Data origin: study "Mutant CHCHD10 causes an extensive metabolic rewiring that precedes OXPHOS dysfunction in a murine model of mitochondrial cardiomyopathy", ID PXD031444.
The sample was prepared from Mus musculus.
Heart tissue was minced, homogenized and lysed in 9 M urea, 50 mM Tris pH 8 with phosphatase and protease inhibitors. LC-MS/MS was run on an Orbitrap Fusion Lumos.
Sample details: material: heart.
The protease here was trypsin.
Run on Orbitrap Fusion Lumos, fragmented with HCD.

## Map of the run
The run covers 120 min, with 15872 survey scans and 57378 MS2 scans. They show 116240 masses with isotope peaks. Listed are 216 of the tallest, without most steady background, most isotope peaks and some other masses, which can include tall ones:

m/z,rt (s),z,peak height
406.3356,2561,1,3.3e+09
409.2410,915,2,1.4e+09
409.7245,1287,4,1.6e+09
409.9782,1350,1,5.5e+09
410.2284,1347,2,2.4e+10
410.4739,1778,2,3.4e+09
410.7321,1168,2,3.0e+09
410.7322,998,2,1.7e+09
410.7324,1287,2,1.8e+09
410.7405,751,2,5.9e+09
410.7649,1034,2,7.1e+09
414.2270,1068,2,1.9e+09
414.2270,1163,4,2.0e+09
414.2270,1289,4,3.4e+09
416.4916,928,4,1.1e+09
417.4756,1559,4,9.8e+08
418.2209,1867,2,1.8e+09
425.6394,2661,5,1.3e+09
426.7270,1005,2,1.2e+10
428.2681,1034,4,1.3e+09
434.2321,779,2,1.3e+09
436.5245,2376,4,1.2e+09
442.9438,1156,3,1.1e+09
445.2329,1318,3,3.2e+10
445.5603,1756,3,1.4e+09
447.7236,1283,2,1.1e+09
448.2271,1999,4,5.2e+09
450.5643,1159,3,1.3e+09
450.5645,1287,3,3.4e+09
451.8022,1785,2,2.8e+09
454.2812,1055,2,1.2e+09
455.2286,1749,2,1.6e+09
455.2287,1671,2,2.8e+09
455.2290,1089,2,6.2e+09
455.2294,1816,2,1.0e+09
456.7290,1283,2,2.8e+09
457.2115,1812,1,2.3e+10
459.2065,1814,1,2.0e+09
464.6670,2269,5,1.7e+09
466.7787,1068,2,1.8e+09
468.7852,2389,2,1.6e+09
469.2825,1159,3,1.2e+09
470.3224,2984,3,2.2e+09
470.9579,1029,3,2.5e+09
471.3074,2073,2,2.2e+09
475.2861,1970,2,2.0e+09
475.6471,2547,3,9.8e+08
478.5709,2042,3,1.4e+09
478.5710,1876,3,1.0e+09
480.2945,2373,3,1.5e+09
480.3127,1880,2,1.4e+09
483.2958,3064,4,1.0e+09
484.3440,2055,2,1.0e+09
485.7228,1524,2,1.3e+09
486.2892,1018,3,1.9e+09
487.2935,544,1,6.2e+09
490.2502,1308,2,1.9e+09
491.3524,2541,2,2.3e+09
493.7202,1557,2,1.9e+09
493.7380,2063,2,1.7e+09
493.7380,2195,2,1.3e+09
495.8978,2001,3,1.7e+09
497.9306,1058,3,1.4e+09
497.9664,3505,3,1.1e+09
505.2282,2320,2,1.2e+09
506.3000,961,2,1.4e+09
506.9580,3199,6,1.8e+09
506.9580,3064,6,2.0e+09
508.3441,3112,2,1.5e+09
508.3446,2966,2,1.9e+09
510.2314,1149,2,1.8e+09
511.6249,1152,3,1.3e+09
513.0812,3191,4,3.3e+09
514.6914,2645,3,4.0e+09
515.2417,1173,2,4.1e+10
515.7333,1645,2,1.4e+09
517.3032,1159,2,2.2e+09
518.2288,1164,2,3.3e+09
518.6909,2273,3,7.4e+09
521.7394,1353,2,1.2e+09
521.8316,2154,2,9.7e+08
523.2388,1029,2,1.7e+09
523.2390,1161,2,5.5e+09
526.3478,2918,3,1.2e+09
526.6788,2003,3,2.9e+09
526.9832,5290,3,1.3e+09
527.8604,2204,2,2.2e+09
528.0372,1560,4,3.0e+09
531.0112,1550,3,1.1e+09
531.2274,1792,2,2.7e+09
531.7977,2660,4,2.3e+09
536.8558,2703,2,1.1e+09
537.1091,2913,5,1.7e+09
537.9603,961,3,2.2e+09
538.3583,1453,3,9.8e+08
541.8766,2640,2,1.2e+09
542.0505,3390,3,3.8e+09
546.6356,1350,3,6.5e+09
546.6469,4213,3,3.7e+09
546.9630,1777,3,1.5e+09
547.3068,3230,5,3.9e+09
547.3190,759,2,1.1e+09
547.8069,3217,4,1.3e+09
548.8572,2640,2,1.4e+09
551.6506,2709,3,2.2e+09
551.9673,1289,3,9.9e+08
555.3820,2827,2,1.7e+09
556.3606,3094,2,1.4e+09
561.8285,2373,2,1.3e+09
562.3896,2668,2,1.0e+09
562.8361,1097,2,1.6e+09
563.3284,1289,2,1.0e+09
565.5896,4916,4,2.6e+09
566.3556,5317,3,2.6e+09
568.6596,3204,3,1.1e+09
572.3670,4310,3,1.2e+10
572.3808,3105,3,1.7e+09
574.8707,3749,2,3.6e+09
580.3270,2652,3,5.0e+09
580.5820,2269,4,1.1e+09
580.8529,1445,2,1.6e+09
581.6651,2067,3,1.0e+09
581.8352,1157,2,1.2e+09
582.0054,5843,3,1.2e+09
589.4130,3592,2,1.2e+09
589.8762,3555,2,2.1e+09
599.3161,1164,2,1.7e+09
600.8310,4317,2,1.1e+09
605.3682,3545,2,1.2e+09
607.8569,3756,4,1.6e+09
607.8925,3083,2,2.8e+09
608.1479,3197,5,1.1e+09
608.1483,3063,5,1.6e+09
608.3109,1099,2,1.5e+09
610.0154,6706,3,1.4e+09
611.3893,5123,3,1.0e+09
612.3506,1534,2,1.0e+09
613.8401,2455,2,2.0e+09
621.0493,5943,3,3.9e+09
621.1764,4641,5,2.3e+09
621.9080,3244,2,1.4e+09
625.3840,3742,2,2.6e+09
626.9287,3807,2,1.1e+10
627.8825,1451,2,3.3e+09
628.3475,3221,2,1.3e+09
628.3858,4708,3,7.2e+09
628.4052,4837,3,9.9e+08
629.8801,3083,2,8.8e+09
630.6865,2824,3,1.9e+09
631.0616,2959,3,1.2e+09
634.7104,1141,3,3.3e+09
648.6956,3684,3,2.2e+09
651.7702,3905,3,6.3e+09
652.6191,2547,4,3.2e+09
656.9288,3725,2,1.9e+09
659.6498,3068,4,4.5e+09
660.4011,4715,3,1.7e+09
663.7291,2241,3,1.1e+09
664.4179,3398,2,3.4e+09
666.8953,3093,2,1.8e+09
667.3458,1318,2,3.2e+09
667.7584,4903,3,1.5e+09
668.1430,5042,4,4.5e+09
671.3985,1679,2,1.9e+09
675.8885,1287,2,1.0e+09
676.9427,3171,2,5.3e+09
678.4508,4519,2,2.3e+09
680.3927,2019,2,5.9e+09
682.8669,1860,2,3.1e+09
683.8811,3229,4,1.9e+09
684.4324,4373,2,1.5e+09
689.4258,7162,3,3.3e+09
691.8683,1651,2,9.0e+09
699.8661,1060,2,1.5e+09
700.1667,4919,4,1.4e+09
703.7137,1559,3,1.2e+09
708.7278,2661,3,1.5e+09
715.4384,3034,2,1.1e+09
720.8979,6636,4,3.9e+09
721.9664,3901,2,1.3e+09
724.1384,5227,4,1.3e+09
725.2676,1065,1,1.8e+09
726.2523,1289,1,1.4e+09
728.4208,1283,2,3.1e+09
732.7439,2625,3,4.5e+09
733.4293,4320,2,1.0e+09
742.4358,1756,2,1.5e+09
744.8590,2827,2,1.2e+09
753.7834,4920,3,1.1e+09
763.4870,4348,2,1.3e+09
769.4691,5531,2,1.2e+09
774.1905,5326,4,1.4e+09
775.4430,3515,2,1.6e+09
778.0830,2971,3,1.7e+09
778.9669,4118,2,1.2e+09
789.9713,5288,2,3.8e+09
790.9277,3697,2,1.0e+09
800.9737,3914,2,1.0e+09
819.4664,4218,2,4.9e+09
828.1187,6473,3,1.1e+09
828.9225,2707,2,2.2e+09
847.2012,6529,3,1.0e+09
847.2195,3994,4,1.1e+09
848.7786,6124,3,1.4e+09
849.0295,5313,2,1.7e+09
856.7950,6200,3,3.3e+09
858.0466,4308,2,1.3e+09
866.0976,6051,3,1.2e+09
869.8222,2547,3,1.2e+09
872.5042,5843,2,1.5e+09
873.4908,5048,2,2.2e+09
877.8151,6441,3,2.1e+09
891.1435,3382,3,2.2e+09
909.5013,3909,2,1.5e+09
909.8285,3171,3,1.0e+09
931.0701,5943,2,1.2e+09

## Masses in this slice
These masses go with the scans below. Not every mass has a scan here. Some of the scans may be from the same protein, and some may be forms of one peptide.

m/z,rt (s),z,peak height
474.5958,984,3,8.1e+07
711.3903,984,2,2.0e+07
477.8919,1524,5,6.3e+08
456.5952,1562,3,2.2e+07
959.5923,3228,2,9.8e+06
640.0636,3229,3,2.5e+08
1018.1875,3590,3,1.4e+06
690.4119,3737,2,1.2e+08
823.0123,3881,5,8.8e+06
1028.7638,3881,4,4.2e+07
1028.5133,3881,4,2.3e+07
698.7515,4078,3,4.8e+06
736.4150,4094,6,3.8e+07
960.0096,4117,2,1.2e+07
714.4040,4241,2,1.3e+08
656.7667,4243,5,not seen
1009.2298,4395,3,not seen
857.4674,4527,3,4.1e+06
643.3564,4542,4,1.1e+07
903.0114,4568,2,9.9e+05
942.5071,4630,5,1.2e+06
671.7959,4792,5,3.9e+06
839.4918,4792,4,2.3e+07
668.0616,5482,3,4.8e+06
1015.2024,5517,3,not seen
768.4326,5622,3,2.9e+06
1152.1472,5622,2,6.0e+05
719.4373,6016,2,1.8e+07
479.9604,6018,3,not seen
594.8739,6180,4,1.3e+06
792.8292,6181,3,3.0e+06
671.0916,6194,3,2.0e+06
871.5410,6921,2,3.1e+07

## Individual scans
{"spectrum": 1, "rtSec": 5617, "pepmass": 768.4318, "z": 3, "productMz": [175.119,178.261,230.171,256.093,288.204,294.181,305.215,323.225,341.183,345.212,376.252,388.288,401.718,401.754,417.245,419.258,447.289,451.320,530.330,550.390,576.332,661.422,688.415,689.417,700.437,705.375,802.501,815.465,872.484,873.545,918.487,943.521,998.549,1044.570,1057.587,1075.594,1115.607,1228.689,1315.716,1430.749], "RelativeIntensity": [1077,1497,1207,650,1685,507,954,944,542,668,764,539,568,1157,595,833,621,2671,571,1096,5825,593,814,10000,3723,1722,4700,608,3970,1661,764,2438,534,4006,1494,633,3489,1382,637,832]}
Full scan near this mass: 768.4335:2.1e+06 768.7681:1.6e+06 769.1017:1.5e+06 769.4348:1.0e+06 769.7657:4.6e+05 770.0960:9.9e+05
Best match: [TMTpro]-AAELIAN[Deamidated]SLATAGDGLIELR [98%]
Fragment assignments: {"y_1": 175.119, "y_2": 288.204, "whole tag": 305.215, "b_1": 376.252, "y_3": 417.245, "b_2": 447.289, "y_4": 530.330, "b_3": 576.332, "a_4": 661.422, "b_4": 689.417, "y_6": 700.437, "b_5": 802.501, "y_7": 815.465, "y_8": 872.484, "b_6": 873.545, "y_9": 943.521, "y_10": 1044.570, "b_8-H2O": 1057.587, "b_8": 1075.594, "y_11": 1115.607, "y_12": 1228.689, "y_13": 1315.716, "y_14": 1430.749}

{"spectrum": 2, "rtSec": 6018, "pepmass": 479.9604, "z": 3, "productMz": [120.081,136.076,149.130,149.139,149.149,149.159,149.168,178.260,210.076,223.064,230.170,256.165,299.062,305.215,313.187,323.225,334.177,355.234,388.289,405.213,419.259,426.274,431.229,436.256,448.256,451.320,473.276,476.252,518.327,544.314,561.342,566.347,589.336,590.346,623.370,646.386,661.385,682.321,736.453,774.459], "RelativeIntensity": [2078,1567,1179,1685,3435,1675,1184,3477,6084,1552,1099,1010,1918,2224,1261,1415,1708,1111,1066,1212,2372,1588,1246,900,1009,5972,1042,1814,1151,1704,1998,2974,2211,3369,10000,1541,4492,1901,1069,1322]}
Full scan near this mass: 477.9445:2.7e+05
Best match: YGLLAAILGDK[TMTpro] [99%]
Fragment assignments: {"imm Y": 136.076, "LAA internal": 256.165, "whole tag": 305.215, "b_3": 334.177, "GLLA internal": 355.234, "y_1": 451.320, "a_6": 561.342, "y_2": 566.347, "b_6": 589.336, "y_3": 623.370, "y_4": 736.453}

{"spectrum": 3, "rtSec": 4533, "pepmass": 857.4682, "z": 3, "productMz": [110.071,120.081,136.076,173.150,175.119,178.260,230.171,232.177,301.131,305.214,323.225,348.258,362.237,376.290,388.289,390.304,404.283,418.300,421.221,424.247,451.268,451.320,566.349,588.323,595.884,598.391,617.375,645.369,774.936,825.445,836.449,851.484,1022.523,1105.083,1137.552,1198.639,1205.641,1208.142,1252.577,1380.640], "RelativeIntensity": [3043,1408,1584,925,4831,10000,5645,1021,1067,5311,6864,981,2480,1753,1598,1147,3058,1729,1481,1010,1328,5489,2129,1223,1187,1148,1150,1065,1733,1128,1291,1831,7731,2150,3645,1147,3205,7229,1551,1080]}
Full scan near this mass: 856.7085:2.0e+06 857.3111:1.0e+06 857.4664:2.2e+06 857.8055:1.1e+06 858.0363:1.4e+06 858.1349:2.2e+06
Best match: [TMTpro]-GPWLK[TMTpro]QDDWTFHYLR [99%]
Fragment assignments: {"imm H": 110.071, "imm F": 120.081, "imm Y": 136.076, "y_1": 175.119, "whole tag": 305.214, "b_1": 362.237, "y_3": 451.268, "y_4": 588.323, "b_5²⁺": 595.884, "a_3": 617.375, "b_3": 645.369, "b_8²⁺": 774.936, "y_6": 836.449, "y_7": 1022.523, "y_14²⁺": 1105.083, "y_8": 1137.552, "b_14²⁺": 1198.639, "y_9": 1252.577, "y_10": 1380.640}

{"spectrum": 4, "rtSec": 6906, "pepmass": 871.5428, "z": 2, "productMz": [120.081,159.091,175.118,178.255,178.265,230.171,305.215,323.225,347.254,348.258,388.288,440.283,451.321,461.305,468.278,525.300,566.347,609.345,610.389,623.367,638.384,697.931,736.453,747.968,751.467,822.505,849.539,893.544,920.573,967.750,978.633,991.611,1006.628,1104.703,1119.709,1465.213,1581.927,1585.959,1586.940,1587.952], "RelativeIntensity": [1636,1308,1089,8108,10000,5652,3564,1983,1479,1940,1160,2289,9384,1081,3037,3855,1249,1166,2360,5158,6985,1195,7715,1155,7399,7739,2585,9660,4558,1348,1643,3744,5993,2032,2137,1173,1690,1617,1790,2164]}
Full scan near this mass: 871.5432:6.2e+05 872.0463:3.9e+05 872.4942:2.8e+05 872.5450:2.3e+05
Compared with scan 2, this peptide measures about 304.21 Da heavier. Recurring here: that scan's y_1, y_2, y_3 and y_4. Moved by the same mass: scan 2's b_3 to 638.384, b_6 to 893.544.
Best match: [TMTpro]-YGLLAAILGDK[TMTpro] [99%]
Fragment assignments: {"whole tag": 305.215, "a_1": 440.283, "y_1": 451.321, "b_1": 468.278, "b_2": 525.300, "y_2": 566.347, "a_3": 610.389, "y_3": 623.367, "b_3": 638.384, "y_4": 736.453, "b_4": 751.467, "b_5": 822.505, "y_5": 849.539, "b_6": 893.544, "y_6": 920.573, "a_7": 978.633, "y_7": 991.611, "b_7": 1006.628, "y_8": 1104.703, "b_8": 1119.709}

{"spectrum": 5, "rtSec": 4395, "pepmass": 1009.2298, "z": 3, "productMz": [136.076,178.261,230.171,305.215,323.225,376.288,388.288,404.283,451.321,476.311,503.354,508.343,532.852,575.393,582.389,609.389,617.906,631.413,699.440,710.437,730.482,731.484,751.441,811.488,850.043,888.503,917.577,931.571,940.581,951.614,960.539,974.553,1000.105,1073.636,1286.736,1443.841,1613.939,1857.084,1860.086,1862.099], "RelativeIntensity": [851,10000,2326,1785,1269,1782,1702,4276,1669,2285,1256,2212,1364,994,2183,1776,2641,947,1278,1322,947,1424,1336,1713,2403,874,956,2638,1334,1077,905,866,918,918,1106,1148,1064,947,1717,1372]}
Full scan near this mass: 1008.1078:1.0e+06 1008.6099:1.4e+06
Best match: [TMTpro]-VK[TMTpro]DIVAYTC[Carbamidomethyl]TAGYYTTTGK[TMTpro] with an M+1 precursor [99%]
Fragment assignments: {"imm Y": 136.076, "whole tag": 305.215, "a_1": 376.288, "b_1": 404.283, "y_1": 451.321, "b_3²⁺": 476.311, "y_2": 508.343, "b_4²⁺": 532.852, "b_5²⁺": 582.389, "y_3": 609.389, "b_6²⁺": 617.906, "b_7²⁺": 699.440, "y_4": 710.437, "y_5": 811.488, "b_3": 951.614, "y_6": 974.553}

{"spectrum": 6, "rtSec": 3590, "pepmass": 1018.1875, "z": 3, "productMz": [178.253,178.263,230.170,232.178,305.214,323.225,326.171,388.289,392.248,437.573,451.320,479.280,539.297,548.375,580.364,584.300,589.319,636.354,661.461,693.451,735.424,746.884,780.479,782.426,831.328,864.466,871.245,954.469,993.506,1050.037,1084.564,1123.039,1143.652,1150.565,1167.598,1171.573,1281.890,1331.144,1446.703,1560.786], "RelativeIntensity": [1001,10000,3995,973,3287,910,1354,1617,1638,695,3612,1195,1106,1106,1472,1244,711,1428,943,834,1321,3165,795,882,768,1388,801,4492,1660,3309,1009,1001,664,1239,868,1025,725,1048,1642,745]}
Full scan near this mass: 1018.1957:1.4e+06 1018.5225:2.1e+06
Best match: [TMTpro]-SSTTTGDGRPLDIEFSGSC[Carbamidomethyl]SLEK[TMTpro] [99%]
Fragment assignments: {"whole tag": 305.214, "PLD internal": 326.171, "b_1": 392.248, "y_1": 451.320, "b_2": 479.280, "y_2": 580.364, "b_9²⁺": 584.300, "y_3": 693.451, "b_12²⁺": 746.884, "y_4": 780.479, "b_5": 782.426, "b_7": 954.469, "y_16²⁺": 1050.037, "y_7": 1084.564, "b_9-NH3": 1150.565, "b_9": 1167.598, "y_22²⁺": 1331.144, "y_11": 1560.786}

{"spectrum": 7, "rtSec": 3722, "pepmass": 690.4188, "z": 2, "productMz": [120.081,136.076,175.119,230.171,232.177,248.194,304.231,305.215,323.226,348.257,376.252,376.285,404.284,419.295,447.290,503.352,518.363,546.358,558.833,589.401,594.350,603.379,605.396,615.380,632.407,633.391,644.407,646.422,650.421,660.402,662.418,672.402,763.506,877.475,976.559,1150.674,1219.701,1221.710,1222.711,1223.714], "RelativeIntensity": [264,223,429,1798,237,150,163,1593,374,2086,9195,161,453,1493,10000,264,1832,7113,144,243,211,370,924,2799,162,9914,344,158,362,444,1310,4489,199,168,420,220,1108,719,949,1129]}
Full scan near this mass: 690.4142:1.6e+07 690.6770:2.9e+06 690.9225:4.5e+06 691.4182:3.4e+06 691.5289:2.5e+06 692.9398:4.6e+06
Best match: [TMTpro]-VVFLNTQVR [90%]
Fragment assignments: {"imm F": 120.081, "y_1": 175.119, "whole tag": 305.215, "a_1": 376.285, "b_1": 404.284, "b_2": 503.352, "b_3-H2O": 632.407, "b_3": 650.421, "b_4": 763.506, "y_8": 976.559}

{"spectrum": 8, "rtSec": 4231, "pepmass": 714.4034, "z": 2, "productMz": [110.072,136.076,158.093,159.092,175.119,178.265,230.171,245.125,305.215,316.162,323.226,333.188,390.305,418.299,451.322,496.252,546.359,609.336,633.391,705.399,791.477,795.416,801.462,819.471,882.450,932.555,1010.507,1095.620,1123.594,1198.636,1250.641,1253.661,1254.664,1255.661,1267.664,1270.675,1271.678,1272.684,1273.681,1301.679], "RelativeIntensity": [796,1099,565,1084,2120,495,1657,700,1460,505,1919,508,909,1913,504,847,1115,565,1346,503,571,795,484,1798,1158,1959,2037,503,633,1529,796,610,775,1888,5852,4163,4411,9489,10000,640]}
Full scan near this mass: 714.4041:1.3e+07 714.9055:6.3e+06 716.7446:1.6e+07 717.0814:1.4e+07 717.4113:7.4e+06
Best match: [TMTpro]-LQSWLYASR [99%]
Fragment assignments: {"imm Y": 136.076, "y_1-NH3": 158.093, "imm W": 159.092, "y_1": 175.119, "y_2-NH3": 245.125, "whole tag": 305.215, "y_3-NH3": 316.162, "y_3": 333.188, "a_1": 390.305, "b_1": 418.299, "y_4": 496.252, "b_2": 546.359, "y_5": 609.336, "b_3": 633.391, "parent-H2O²⁺": 705.399, "a_4": 791.477, "y_6": 795.416, "b_4-H2O": 801.462, "b_4": 819.471, "y_7": 882.450, "b_5": 932.555, "y_8": 1010.507, "b_6": 1095.620}

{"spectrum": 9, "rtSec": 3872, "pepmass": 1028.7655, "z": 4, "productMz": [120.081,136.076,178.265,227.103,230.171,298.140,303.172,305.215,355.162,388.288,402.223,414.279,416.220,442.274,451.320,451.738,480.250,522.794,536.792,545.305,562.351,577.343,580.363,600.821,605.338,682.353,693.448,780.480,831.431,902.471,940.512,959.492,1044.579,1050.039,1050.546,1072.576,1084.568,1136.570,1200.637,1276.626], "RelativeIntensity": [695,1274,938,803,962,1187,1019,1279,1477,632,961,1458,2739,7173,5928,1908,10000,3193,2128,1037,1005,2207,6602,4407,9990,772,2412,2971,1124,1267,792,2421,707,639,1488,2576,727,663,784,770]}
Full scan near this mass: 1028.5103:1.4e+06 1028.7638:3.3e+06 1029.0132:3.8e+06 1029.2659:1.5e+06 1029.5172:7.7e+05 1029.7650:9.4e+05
Best match: [TMTpro]-HYPEAGIQYSSTTTGDGRPLDIEFSGSC[Carbamidomethyl]SLEK[TMTpro] with an M+1 precursor [90%]
Fragment assignments: {"imm F": 120.081, "imm Y": 136.076, "PE internal": 227.103, "PEA internal": 298.140, "b_2²⁺": 303.172, "whole tag": 305.215, "PEAG internal": 355.162, "a_1": 414.279, "b_4²⁺": 416.220, "b_1": 442.274, "y_1": 451.320, "b_5²⁺": 451.738, "b_6²⁺": 480.250, "b_7²⁺": 536.792, "y_2-H2O": 562.351, "a_2": 577.343, "y_2": 580.363, "b_8²⁺": 600.821, "b_2": 605.338, "b_9²⁺": 682.353, "y_3": 693.448, "y_4": 780.480, "b_4": 831.431, "b_5": 902.471, "y_5": 940.512, "b_6": 959.492, "a_7": 1044.579, "y_16²⁺": 1050.039, "y_16²⁺ isotope": 1050.546, "b_7": 1072.576, "y_7": 1084.568, "b_8": 1200.637}

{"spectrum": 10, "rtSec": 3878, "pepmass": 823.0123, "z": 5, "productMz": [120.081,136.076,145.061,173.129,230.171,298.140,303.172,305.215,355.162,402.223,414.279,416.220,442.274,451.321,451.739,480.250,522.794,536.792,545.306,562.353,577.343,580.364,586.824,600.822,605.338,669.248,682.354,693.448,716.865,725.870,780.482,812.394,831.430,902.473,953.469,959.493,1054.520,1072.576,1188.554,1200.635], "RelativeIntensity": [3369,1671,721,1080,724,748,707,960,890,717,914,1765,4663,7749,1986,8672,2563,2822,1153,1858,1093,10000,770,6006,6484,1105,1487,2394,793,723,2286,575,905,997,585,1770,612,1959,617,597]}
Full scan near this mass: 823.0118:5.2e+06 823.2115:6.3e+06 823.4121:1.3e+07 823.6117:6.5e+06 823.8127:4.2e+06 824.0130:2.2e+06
Compared with scan 6, this peptide measures about 1058.48 Da heavier. The peaks in common include scan 6's y_1, y_2, y_3 and y_4.
Best match: [TMTpro]-HYPEAGIQYSSTTTGDGRPLDIEFSGSC[Carbamidomethyl]SLEK[TMTpro] [90%]
Fragment assignments: {"imm F": 120.081, "imm Y": 136.076, "SG internal": 145.061, "PEA internal": 298.140, "b_2²⁺": 303.172, "whole tag": 305.215, "PEAG internal": 355.162, "a_1": 414.279, "b_4²⁺": 416.220, "b_1": 442.274, "y_1": 451.321, "b_5²⁺": 451.739, "b_6²⁺": 480.250, "b_7²⁺": 536.792, "y_2-H2O": 562.353, "a_2": 577.343, "y_2": 580.364, "b_8²⁺": 600.822, "b_2": 605.338, "b_9²⁺": 682.354, "y_3": 693.448, "b_10-H2O²⁺": 716.865, "b_10²⁺": 725.870, "y_4": 780.482, "b_4": 831.430, "b_5": 902.473, "b_6": 959.493, "b_7": 1072.576, "b_8": 1200.635}

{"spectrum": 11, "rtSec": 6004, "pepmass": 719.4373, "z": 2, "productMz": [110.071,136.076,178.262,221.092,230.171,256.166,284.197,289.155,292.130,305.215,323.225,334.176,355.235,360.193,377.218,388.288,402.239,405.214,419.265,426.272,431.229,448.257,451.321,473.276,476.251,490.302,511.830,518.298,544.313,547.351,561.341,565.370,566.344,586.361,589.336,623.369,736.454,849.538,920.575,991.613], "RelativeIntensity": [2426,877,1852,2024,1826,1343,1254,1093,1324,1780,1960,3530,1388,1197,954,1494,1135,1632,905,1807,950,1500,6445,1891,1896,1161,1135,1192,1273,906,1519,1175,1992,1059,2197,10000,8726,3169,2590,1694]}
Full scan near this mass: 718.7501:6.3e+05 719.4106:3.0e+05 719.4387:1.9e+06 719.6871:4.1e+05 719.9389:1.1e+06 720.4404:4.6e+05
The same neutral mass as scan 2, at another charge and at about the same time. Shared peaks include that scan's b_3, b_6, y_1, y_2, y_3 and y_4.
Best match: YGLLAAILGDK[TMTpro] [99%]
Fragment assignments: {"imm Y": 136.076, "b_2": 221.092, "LAA internal": 256.166, "GLL internal": 284.197, "whole tag": 305.215, "b_3": 334.176, "GLLA internal": 355.235, "y_1": 451.321, "a_5": 490.302, "b_5": 518.298, "a_6": 561.341, "y_2": 566.344, "b_6": 589.336, "y_3": 623.369, "y_4": 736.454, "y_5": 849.538, "y_6": 920.575, "y_7": 991.613}

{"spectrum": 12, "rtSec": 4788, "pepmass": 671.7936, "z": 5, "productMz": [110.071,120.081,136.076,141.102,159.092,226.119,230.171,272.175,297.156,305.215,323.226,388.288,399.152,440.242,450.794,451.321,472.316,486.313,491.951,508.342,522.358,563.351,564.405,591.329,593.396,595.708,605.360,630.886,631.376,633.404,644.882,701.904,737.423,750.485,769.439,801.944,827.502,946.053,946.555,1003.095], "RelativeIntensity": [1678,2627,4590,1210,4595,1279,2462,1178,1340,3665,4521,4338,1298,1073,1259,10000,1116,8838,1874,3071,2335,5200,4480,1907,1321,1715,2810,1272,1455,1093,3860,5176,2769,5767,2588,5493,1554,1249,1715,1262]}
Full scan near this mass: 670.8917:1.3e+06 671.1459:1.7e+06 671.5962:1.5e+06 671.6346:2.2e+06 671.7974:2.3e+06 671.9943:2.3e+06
Best match: [TMTpro]-K[TMTpro]YAPGYNAEVGDK[TMTpro]WIWLK[TMTpro] [99%]
Fragment assignments: {"imm Y": 136.076, "imm W": 159.092, "APG internal": 226.119, "whole tag": 305.215, "b_2²⁺": 450.794, "y_1": 451.321, "b_3²⁺": 486.313, "b_5²⁺": 563.351, "y_2": 564.405, "GDK[TMTpro] internal": 605.360, "b_6²⁺": 644.882, "b_7²⁺": 701.904, "b_8²⁺": 737.423, "y_3": 750.485, "b_13³⁺": 769.439, "b_9²⁺": 801.944, "y_8²⁺": 827.502}

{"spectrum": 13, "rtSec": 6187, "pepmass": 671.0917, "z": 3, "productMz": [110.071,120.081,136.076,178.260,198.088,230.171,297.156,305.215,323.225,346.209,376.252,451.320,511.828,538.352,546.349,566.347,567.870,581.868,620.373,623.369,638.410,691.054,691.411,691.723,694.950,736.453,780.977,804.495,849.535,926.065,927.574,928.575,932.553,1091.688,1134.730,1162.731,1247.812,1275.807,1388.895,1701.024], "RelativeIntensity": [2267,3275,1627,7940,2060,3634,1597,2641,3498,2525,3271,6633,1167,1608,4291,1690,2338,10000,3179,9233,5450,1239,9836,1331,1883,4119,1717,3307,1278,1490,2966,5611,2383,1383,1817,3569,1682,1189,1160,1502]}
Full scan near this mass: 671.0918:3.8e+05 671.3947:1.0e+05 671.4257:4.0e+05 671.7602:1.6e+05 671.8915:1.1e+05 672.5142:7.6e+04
Against scan 4, this peptide measures about 269.18 Da heavier. The peaks in common include that scan's y_1, y_2, y_3, y_4 and y_5. Moved by the same mass: scan 4's b_5 to 1091.688 (b_7 here), b_6 to 1162.731 (b_8 here), b_7 to 1275.807 (b_9 here), b_8 to 1388.895 (b_10 here).
Best match: [TMTpro]-LRYGLLAAILGDK[TMTpro] [99%]
Fragment assignments: {"imm Y": 136.076, "whole tag": 305.215, "y_1": 451.320, "b_7²⁺": 546.349, "y_2": 566.347, "b_8²⁺": 581.868, "y_3": 623.369, "b_9²⁺": 638.410, "b_10²⁺": 694.950, "y_4": 736.453, "b_12²⁺": 780.977, "y_5": 849.535, "b_7": 1091.688, "a_8": 1134.730, "b_8": 1162.731, "a_9": 1247.812, "b_9": 1275.807, "b_10": 1388.895}

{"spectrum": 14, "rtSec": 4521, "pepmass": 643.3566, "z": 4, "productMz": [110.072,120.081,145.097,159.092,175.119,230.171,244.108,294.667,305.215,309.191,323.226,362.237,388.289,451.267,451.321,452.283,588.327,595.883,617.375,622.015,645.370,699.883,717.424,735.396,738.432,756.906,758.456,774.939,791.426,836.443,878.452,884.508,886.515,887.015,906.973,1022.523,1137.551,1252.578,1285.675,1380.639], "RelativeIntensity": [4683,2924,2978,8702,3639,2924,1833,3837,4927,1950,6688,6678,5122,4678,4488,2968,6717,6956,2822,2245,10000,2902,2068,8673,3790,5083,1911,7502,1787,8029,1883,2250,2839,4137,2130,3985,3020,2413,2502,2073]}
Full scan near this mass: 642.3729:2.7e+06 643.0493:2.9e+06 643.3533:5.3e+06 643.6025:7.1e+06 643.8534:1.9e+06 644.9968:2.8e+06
Same neutral mass as scan 3, in a different charge state and at about the same time. Shared peaks include scan 3's y_1, y_3, y_4, y_6, y_7, y_8, y_9 and y_10.
Best match: [TMTpro]-GPWLK[TMTpro]QDDWTFHYLR [90%]
Fragment assignments: {"imm H": 110.072, "imm F": 120.081, "imm W": 159.092, "y_1": 175.119, "y_4²⁺": 294.667, "whole tag": 305.215, "b_1": 362.237, "y_3": 451.267, "y_4": 588.327, "b_5²⁺": 595.883, "a_3": 617.375, "b_3": 645.370, "b_7²⁺": 717.424, "y_5": 735.396, "b_4": 758.456, "b_8²⁺": 774.939, "K[TMTpro]QDD internal": 791.426, "y_6": 836.443, "y_11²⁺": 906.973, "y_7": 1022.523, "y_8": 1137.551, "y_9": 1252.578, "y_10": 1380.639}

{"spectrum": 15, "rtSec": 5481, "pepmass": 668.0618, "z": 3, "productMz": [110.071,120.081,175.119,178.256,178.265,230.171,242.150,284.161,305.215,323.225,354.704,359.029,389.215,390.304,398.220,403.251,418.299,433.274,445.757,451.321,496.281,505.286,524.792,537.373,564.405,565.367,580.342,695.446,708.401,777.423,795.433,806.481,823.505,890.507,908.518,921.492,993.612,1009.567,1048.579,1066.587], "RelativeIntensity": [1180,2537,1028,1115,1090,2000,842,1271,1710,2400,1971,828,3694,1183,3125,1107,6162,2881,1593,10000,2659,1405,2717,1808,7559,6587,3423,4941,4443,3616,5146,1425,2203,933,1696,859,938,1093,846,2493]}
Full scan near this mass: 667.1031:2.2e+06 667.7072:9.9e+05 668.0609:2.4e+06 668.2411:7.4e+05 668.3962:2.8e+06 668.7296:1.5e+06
Best match: [TMTpro]-GAFQSLTGLQMLK[TMTpro] [99%]
Fragment assignments: {"imm F": 120.081, "LQ internal": 242.150, "whole tag": 305.215, "b_2": 433.274, "y_1": 451.321, "y_2": 564.405, "b_3": 580.342, "y_3": 695.446, "b_4": 708.401, "b_5-H2O": 777.423, "b_5": 795.433, "y_4-NH3": 806.481, "y_4": 823.505, "b_6-H2O": 890.507, "b_6": 908.518, "y_6": 993.612, "b_7": 1009.567, "b_8-H2O": 1048.579, "b_8": 1066.587}

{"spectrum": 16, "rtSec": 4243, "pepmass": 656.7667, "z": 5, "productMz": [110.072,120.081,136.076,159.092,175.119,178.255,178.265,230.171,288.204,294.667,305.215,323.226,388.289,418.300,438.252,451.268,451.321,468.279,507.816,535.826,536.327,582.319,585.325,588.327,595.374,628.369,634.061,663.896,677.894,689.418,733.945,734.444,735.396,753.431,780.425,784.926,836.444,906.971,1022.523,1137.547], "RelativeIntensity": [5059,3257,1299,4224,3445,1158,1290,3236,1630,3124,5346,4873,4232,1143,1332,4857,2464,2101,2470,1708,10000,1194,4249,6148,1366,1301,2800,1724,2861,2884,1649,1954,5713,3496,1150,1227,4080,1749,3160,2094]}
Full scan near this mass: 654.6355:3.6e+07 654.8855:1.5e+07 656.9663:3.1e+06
Against scan 14, the neutral mass is about 709.40 Da heavier. The peaks in common include that scan's y_3, y_4, y_4²⁺, y_5, y_6, y_7, y_8 and y_11²⁺.
Best match: [TMTpro]-YNK[TMTpro]GPWLK[TMTpro]QDDWTFHYLR [99%]
Fragment assignments: {"imm H": 110.072, "imm F": 120.081, "imm Y": 136.076, "imm W": 159.092, "y_1": 175.119, "y_2": 288.204, "y_4²⁺": 294.667, "whole tag": 305.215, "y_3": 451.268, "b_1": 468.279, "b_3²⁺": 507.816, "b_4²⁺": 536.327, "b_2": 582.319, "y_4": 588.327, "b_8³⁺": 634.061, "b_6²⁺": 677.894, "y_5": 735.396, "b_11³⁺": 753.431, "y_6": 836.444, "y_11²⁺": 906.971, "y_7": 1022.523, "y_8": 1137.547}

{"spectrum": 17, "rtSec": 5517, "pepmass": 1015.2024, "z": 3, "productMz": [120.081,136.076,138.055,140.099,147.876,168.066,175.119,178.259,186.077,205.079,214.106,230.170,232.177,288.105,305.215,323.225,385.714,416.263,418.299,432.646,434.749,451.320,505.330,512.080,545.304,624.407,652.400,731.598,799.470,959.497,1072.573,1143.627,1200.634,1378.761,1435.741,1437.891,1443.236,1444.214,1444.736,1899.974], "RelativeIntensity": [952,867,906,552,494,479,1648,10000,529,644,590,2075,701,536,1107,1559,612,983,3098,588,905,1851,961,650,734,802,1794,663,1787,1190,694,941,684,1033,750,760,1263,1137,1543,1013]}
Best match: [TMTpro]-LSFFC[Carbamidomethyl]LAGYATESGK[TMTpro]QEEQIR with an M+1 precursor [99%]
Fragment assignments: {"imm F": 120.081, "imm Y": 136.076, "y_1": 175.119, "whole tag": 305.215, "y_3": 416.263, "b_1": 418.299, "b_2": 505.330, "y_4": 545.304, "a_3": 624.407, "b_3": 652.400, "b_4": 799.470, "b_5": 959.497, "b_6": 1072.573, "b_7": 1143.627, "b_8": 1200.634, "y_9": 1378.761, "y_14": 1899.974}

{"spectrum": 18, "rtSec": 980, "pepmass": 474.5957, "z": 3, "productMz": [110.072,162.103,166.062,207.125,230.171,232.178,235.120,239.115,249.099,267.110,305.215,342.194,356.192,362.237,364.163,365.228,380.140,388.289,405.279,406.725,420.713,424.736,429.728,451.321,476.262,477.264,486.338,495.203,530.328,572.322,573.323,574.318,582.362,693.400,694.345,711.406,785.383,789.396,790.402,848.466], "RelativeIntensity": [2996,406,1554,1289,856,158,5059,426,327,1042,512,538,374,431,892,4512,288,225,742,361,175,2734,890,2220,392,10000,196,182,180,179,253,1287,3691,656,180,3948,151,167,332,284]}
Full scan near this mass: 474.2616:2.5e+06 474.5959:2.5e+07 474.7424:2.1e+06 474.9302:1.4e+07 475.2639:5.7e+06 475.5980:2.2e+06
Best match: [TMTpro]-GDPHEMK[TMTpro] [99%]
Fragment assignments: {"imm H": 110.072, "PH-CO internal": 207.125, "PH internal": 235.120, "HE-CO internal": 239.115, "HE-H2O internal": 249.099, "HE internal": 267.110, "whole tag": 305.215, "b_4²⁺": 356.192, "b_1": 362.237, "PHE internal": 364.163, "b_5²⁺": 420.713, "y_4²⁺": 424.736, "y_1": 451.321, "b_2": 477.264, "PHEM internal": 495.203, "b_3": 574.318, "y_2": 582.362, "y_3-H2O": 693.400, "y_3": 711.406, "y_4": 848.466}

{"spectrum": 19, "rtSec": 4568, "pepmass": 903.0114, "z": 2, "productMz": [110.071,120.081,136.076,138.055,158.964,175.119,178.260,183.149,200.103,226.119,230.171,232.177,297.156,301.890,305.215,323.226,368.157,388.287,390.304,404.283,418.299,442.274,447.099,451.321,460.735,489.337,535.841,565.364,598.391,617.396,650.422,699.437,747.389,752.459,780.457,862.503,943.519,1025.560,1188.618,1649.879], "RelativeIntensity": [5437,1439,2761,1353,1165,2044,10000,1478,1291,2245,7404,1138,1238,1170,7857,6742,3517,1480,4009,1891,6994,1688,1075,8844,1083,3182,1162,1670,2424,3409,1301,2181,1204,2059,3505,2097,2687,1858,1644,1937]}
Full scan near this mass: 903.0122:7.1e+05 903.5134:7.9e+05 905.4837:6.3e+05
Best match: [TMTpro]-IAQYYYTFK[TMTpro] [99%]
Fragment assignments: {"imm F": 120.081, "imm Y": 136.076, "whole tag": 305.215, "a_1": 390.304, "b_1": 418.299, "y_1": 451.321, "b_2": 489.337, "y_2": 598.391, "b_3": 617.396, "y_3": 699.437, "a_4": 752.459, "b_4": 780.457, "y_4": 862.503, "b_5": 943.519, "y_5": 1025.560, "y_6": 1188.618}

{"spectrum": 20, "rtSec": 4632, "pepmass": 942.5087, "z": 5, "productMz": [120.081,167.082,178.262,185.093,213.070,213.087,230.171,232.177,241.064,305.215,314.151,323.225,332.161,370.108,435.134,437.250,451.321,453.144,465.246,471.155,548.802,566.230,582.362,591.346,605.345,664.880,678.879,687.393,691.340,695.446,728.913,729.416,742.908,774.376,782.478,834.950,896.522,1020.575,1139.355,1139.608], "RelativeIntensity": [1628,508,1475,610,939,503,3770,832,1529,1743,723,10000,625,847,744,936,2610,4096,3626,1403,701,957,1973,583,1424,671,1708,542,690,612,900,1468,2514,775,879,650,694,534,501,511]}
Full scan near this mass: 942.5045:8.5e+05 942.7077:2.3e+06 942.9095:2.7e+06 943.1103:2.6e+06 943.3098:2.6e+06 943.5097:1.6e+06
Best match: no reliable match

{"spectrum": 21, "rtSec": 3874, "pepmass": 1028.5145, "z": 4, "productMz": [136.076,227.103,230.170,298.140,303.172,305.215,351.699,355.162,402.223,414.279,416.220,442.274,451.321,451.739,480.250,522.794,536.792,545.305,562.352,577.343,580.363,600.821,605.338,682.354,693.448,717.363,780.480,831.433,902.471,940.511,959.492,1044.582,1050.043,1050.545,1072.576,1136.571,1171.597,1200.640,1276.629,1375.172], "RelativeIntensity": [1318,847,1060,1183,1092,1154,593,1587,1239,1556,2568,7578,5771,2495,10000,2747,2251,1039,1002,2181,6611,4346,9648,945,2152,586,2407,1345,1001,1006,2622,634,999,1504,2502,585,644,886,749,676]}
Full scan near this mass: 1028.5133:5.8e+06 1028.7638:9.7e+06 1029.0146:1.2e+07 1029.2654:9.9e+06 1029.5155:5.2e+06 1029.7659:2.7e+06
Same neutral mass as scan 10, in a different charge state and at about the same time. Recurring here: scan 10's b_7²⁺, b_8, b_8²⁺, b_9²⁺, y_1, y_2, y_3 and y_4.
Best match: [TMTpro]-HYPEAGIQYSSTTTGDGRPLDIEFSGSC[Carbamidomethyl]SLEK[TMTpro] [99%]
Fragment assignments: {"imm Y": 136.076, "PE internal": 227.103, "PEA internal": 298.140, "b_2²⁺": 303.172, "whole tag": 305.215, "b_3²⁺": 351.699, "PEAG internal": 355.162, "a_1": 414.279, "b_4²⁺": 416.220, "b_1": 442.274, "y_1": 451.321, "b_5²⁺": 451.739, "b_6²⁺": 480.250, "b_7²⁺": 536.792, "y_2-H2O": 562.352, "a_2": 577.343, "y_2": 580.363, "b_8²⁺": 600.821, "b_2": 605.338, "b_9²⁺": 682.354, "y_3": 693.448, "b_10-NH3²⁺": 717.363, "y_4": 780.480, "b_4": 831.433, "b_5": 902.471, "y_5": 940.511, "b_6": 959.492, "a_7": 1044.582, "y_16²⁺": 1050.043, "y_16²⁺ isotope": 1050.545, "b_7": 1072.576, "y_8": 1171.597, "b_8": 1200.640}

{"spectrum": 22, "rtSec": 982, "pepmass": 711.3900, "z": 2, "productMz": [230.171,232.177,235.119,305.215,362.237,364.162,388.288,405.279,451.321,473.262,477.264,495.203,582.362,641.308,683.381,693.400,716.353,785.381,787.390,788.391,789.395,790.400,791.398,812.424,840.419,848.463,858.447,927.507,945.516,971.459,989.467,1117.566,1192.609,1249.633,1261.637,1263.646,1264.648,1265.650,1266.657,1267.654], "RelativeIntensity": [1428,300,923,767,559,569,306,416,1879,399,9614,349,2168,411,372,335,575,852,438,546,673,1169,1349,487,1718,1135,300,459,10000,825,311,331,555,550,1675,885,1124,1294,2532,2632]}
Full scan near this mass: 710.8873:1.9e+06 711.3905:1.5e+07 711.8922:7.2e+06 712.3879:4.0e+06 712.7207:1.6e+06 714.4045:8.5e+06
Same neutral mass as scan 18, in a different charge state and at about the same time. Shared peaks include scan 18's b_1, b_2, y_1, y_2 and y_4.
Best match: [TMTpro]-GDPHEMK[TMTpro] [99%]
Fragment assignments: {"PH internal": 235.119, "whole tag": 305.215, "b_1": 362.237, "PHE internal": 364.162, "y_1": 451.321, "y_5²⁺": 473.262, "b_2": 477.264, "PHEM internal": 495.203, "y_2": 582.362, "y_3-H2O": 693.400, "a_5": 812.424, "b_5": 840.419, "y_4": 848.463, "y_5-H2O": 927.507, "y_5": 945.516, "b_6": 971.459}

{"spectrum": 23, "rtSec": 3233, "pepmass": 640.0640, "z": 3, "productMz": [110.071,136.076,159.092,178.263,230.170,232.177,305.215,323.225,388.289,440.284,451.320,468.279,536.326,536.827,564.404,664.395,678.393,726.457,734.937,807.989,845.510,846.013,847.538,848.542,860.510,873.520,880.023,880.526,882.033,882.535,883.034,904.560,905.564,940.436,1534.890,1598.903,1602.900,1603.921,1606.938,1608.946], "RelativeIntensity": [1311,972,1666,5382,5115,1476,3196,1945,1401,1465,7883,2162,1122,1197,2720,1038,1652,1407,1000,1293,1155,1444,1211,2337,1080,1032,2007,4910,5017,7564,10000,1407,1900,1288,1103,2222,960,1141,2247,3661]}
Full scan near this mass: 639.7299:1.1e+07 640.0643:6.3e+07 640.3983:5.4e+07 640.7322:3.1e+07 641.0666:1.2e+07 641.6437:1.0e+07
Best match: [TMTpro]-YNK[TMTpro]GPWLK[TMTpro] [99%]
Fragment assignments: {"imm Y": 136.076, "imm W": 159.092, "whole tag": 305.215, "a_1": 440.284, "y_1": 451.320, "b_1": 468.279, "b_4²⁺": 536.326, "b_4²⁺ isotope": 536.827, "y_2": 564.404, "y_4": 847.538, "y_5": 904.560}

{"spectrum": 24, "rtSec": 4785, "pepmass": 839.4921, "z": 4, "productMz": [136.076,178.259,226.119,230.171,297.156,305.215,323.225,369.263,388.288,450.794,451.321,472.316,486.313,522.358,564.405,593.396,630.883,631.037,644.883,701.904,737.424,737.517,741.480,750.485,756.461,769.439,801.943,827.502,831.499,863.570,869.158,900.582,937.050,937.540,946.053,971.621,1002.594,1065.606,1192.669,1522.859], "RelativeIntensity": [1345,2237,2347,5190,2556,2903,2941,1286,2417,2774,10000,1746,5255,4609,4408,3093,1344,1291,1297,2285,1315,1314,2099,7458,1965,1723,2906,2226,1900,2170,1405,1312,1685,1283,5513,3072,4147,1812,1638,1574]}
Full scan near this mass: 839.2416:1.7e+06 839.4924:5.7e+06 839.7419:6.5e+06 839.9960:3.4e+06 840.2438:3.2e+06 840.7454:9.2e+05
The same neutral mass as scan 12, at another charge and at about the same time. Shared peaks include scan 12's b_7²⁺, b_8²⁺, b_9²⁺, b_13³⁺, y_1, y_2, y_3 and y_8²⁺.
Best match: [TMTpro]-K[TMTpro]YAPGYNAEVGDK[TMTpro]WIWLK[TMTpro] [99%]
Fragment assignments: {"imm Y": 136.076, "APG internal": 226.119, "whole tag": 305.215, "b_1²⁺": 369.263, "b_2²⁺": 450.794, "y_1": 451.321, "b_3²⁺": 486.313, "y_2": 564.405, "b_6²⁺": 644.883, "b_7²⁺": 701.904, "b_8²⁺": 737.424, "b_1": 737.517, "y_6²⁺": 741.480, "y_3": 750.485, "b_13³⁺": 769.439, "b_9²⁺": 801.943, "y_8²⁺": 827.502, "y_4": 863.570, "b_15³⁺": 869.158, "b_2": 900.582, "b_3": 971.621, "y_15²⁺": 1192.669}

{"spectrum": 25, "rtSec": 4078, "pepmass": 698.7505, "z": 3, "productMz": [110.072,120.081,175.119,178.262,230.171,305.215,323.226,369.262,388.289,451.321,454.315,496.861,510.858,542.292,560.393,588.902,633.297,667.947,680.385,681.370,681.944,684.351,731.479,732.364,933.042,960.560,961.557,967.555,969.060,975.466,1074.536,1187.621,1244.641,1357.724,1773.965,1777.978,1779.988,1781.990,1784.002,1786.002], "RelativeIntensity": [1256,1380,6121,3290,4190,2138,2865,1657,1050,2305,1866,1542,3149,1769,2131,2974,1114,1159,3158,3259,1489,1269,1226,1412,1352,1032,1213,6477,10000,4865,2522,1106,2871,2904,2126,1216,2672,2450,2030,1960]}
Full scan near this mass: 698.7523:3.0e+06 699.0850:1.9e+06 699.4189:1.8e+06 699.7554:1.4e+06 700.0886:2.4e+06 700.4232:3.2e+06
Best match: [TMTpro]-K[TMTpro]LGLVGWVQNTDR [99%]
Fragment assignments: {"y_1": 175.119, "whole tag": 305.215, "b_1²⁺": 369.262, "b_3²⁺": 454.315, "b_4²⁺": 510.858, "b_5²⁺": 560.393, "b_6²⁺": 588.902, "y_5": 633.297, "b_7²⁺": 681.944, "b_8²⁺": 731.479, "y_6": 732.364, "b_12²⁺": 960.560, "y_8": 975.466, "y_9": 1074.536, "y_10": 1187.621, "y_11": 1244.641, "y_12": 1357.724}

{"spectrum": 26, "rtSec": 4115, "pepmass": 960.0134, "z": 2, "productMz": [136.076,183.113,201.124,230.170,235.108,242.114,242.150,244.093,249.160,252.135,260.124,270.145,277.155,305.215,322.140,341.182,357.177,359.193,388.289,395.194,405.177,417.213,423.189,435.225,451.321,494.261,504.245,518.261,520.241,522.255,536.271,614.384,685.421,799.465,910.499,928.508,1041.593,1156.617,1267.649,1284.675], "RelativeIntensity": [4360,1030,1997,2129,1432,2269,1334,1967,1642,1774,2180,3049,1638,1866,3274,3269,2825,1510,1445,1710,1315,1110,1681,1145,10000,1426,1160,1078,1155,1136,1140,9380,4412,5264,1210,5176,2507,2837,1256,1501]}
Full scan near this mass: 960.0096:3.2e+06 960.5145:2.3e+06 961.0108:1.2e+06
Best match: VTSAYLQDIENAYK[TMTpro] [99%]
Fragment assignments: {"imm Y": 136.076, "b_2-H2O": 183.113, "b_2": 201.124, "AY internal": 235.108, "TSA-H2O internal": 242.114, "LQ internal": 242.150, "QD internal": 244.093, "YL-CO internal": 249.160, "TSA internal": 260.124, "b_3-H2O": 270.145, "YL internal": 277.155, "whole tag": 305.215, "SAY internal": 322.140, "b_4-H2O": 341.182, "LQD internal": 357.177, "b_4": 359.193, "TSAY internal": 423.189, "SAYL internal": 435.225, "y_1": 451.321, "a_5": 494.261, "b_5-H2O": 504.245, "YLQD internal": 520.241, "b_5": 522.255, "y_2": 614.384, "y_3": 685.421, "y_4": 799.465, "y_5-H2O": 910.499, "y_5": 928.508, "y_6": 1041.593, "y_7": 1156.617, "y_8-NH3": 1267.649, "y_8": 1284.675}

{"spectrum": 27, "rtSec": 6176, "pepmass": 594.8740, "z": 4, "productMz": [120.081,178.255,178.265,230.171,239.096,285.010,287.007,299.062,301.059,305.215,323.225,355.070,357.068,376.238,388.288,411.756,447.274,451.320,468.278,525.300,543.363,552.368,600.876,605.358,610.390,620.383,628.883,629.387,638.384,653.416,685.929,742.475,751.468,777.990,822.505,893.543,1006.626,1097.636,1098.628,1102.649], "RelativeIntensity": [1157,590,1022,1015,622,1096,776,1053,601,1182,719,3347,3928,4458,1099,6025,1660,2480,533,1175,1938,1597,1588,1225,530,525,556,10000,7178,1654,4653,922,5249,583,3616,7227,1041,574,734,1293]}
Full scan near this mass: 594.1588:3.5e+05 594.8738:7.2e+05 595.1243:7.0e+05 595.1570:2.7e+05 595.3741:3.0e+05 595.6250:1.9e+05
Against scan 4, this peptide measures about 634.40 Da heavier. The peaks in common include that scan's b_1, b_2, b_3, b_4, b_5, b_6, b_7 and y_1.
Best match: [TMTpro]-YGLLAAILGDK[TMTpro]TTK[TMTpro] [99%]
Fragment assignments: {"whole tag": 305.215, "y_1": 451.320, "b_1": 468.278, "b_2": 525.300, "y_4²⁺": 543.363, "y_2": 552.368, "y_5²⁺": 600.876, "GDK[TMTpro] internal": 605.358, "a_3": 610.390, "y_6²⁺": 629.387, "b_3": 638.384, "y_3": 653.416, "y_7²⁺": 685.929, "y_8²⁺": 742.475, "b_4": 751.468, "y_9²⁺": 777.990, "b_5": 822.505, "b_6": 893.543, "b_7": 1006.626}

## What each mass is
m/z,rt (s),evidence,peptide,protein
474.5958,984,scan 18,[TMTpro]-GDPHEMK[TMTpro],Ndufa10
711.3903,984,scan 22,[TMTpro]-GDPHEMK[TMTpro],Ndufa10
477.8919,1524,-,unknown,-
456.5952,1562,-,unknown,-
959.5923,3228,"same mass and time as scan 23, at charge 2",[TMTpro]-YNK[TMTpro]GPWLK[TMTpro],Ndufa10
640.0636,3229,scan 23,[TMTpro]-YNK[TMTpro]GPWLK[TMTpro],Ndufa10
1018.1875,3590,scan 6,[TMTpro]-SSTTTGDGRPLDIEFSGSC[Carbamidomethyl]SLEK[TMTpro],Ndufa10
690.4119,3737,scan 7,[TMTpro]-VVFLNTQVR,Cpn2
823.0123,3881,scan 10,[TMTpro]-HYPEAGIQYSSTTTGDGRPLDIEFSGSC[Carbamidomethyl]SLEK[TMTpro],Ndufa10
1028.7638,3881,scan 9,[TMTpro]-HYPEAGIQYSSTTTGDGRPLDIEFSGSC[Carbamidomethyl]SLEK[TMTpro] with an M+1 precursor,Ndufa10
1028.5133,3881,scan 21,[TMTpro]-HYPEAGIQYSSTTTGDGRPLDIEFSGSC[Carbamidomethyl]SLEK[TMTpro],Ndufa10
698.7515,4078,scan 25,[TMTpro]-K[TMTpro]LGLVGWVQNTDR,Acyp1
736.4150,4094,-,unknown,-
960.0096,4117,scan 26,VTSAYLQDIENAYK[TMTpro],Ndufa10
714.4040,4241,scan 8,[TMTpro]-LQSWLYASR,Ndufa10
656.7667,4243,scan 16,[TMTpro]-YNK[TMTpro]GPWLK[TMTpro]QDDWTFHYLR,Ndufa10
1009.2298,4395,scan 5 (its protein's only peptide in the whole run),[TMTpro]-VK[TMTpro]DIVAYTC[Carbamidomethyl]TAGYYTTTGK[TMTpro] with an M+1 precursor,F13b (rests on one peptide)
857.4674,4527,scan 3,[TMTpro]-GPWLK[TMTpro]QDDWTFHYLR,Ndufa10
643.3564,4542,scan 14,[TMTpro]-GPWLK[TMTpro]QDDWTFHYLR,Ndufa10
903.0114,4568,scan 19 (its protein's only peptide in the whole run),[TMTpro]-IAQYYYTFK[TMTpro],F13b (rests on one peptide)
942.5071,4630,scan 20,unknown,-
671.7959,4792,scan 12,[TMTpro]-K[TMTpro]YAPGYNAEVGDK[TMTpro]WIWLK[TMTpro],Ndufa10
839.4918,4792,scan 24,[TMTpro]-K[TMTpro]YAPGYNAEVGDK[TMTpro]WIWLK[TMTpro],Ndufa10
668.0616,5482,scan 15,[TMTpro]-GAFQSLTGLQMLK[TMTpro],Cpn2
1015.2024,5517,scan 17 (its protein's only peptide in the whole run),[TMTpro]-LSFFC[Carbamidomethyl]LAGYATESGK[TMTpro]QEEQIR with an M+1 precursor,F13b (rests on one peptide)
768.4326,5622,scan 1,[TMTpro]-AAELIAN[Deamidated]SLATAGDGLIELR,Phb1
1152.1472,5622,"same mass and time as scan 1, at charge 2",[TMTpro]-AAELIAN[Deamidated]SLATAGDGLIELR,Phb1
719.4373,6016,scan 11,YGLLAAILGDK[TMTpro],Ndufa10
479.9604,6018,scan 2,YGLLAAILGDK[TMTpro],Ndufa10
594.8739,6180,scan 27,[TMTpro]-YGLLAAILGDK[TMTpro]TTK[TMTpro],Ndufa10
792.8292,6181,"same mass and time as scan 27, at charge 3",[TMTpro]-YGLLAAILGDK[TMTpro]TTK[TMTpro],Ndufa10
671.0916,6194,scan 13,[TMTpro]-LRYGLLAAILGDK[TMTpro],Ndufa10
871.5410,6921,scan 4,[TMTpro]-YGLLAAILGDK[TMTpro],Ndufa10

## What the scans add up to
- Scans 2, 3, 4, 6, 8, 9, 10, 11, 12, 13, 14, 16, 18, 21, 22, 23, 24, 26 and 27: 12 peptides of NADH dehydrogenase [ubiquinone] 1 alpha subcomplex subunit 10, mitochondrial (Ndufa10, Q99LC3). These scans cover residues 36-51, 85-116, 131-139, 222-242, 278-295 and 338-355 of its 355 residues.
- Scans 5, 17 and 19: 3 peptides of Coagulation factor XIII B chain (F13b, Q07968). These scans cover residues 36-44, 56-76 and 173-191 of its 669 residues.
- Scans 7 and 15: 2 peptides of Carboxypeptidase N subunit 2 (Cpn2, Q9DBB9). These scans cover residues 78-86 and 187-199 of its 547 residues.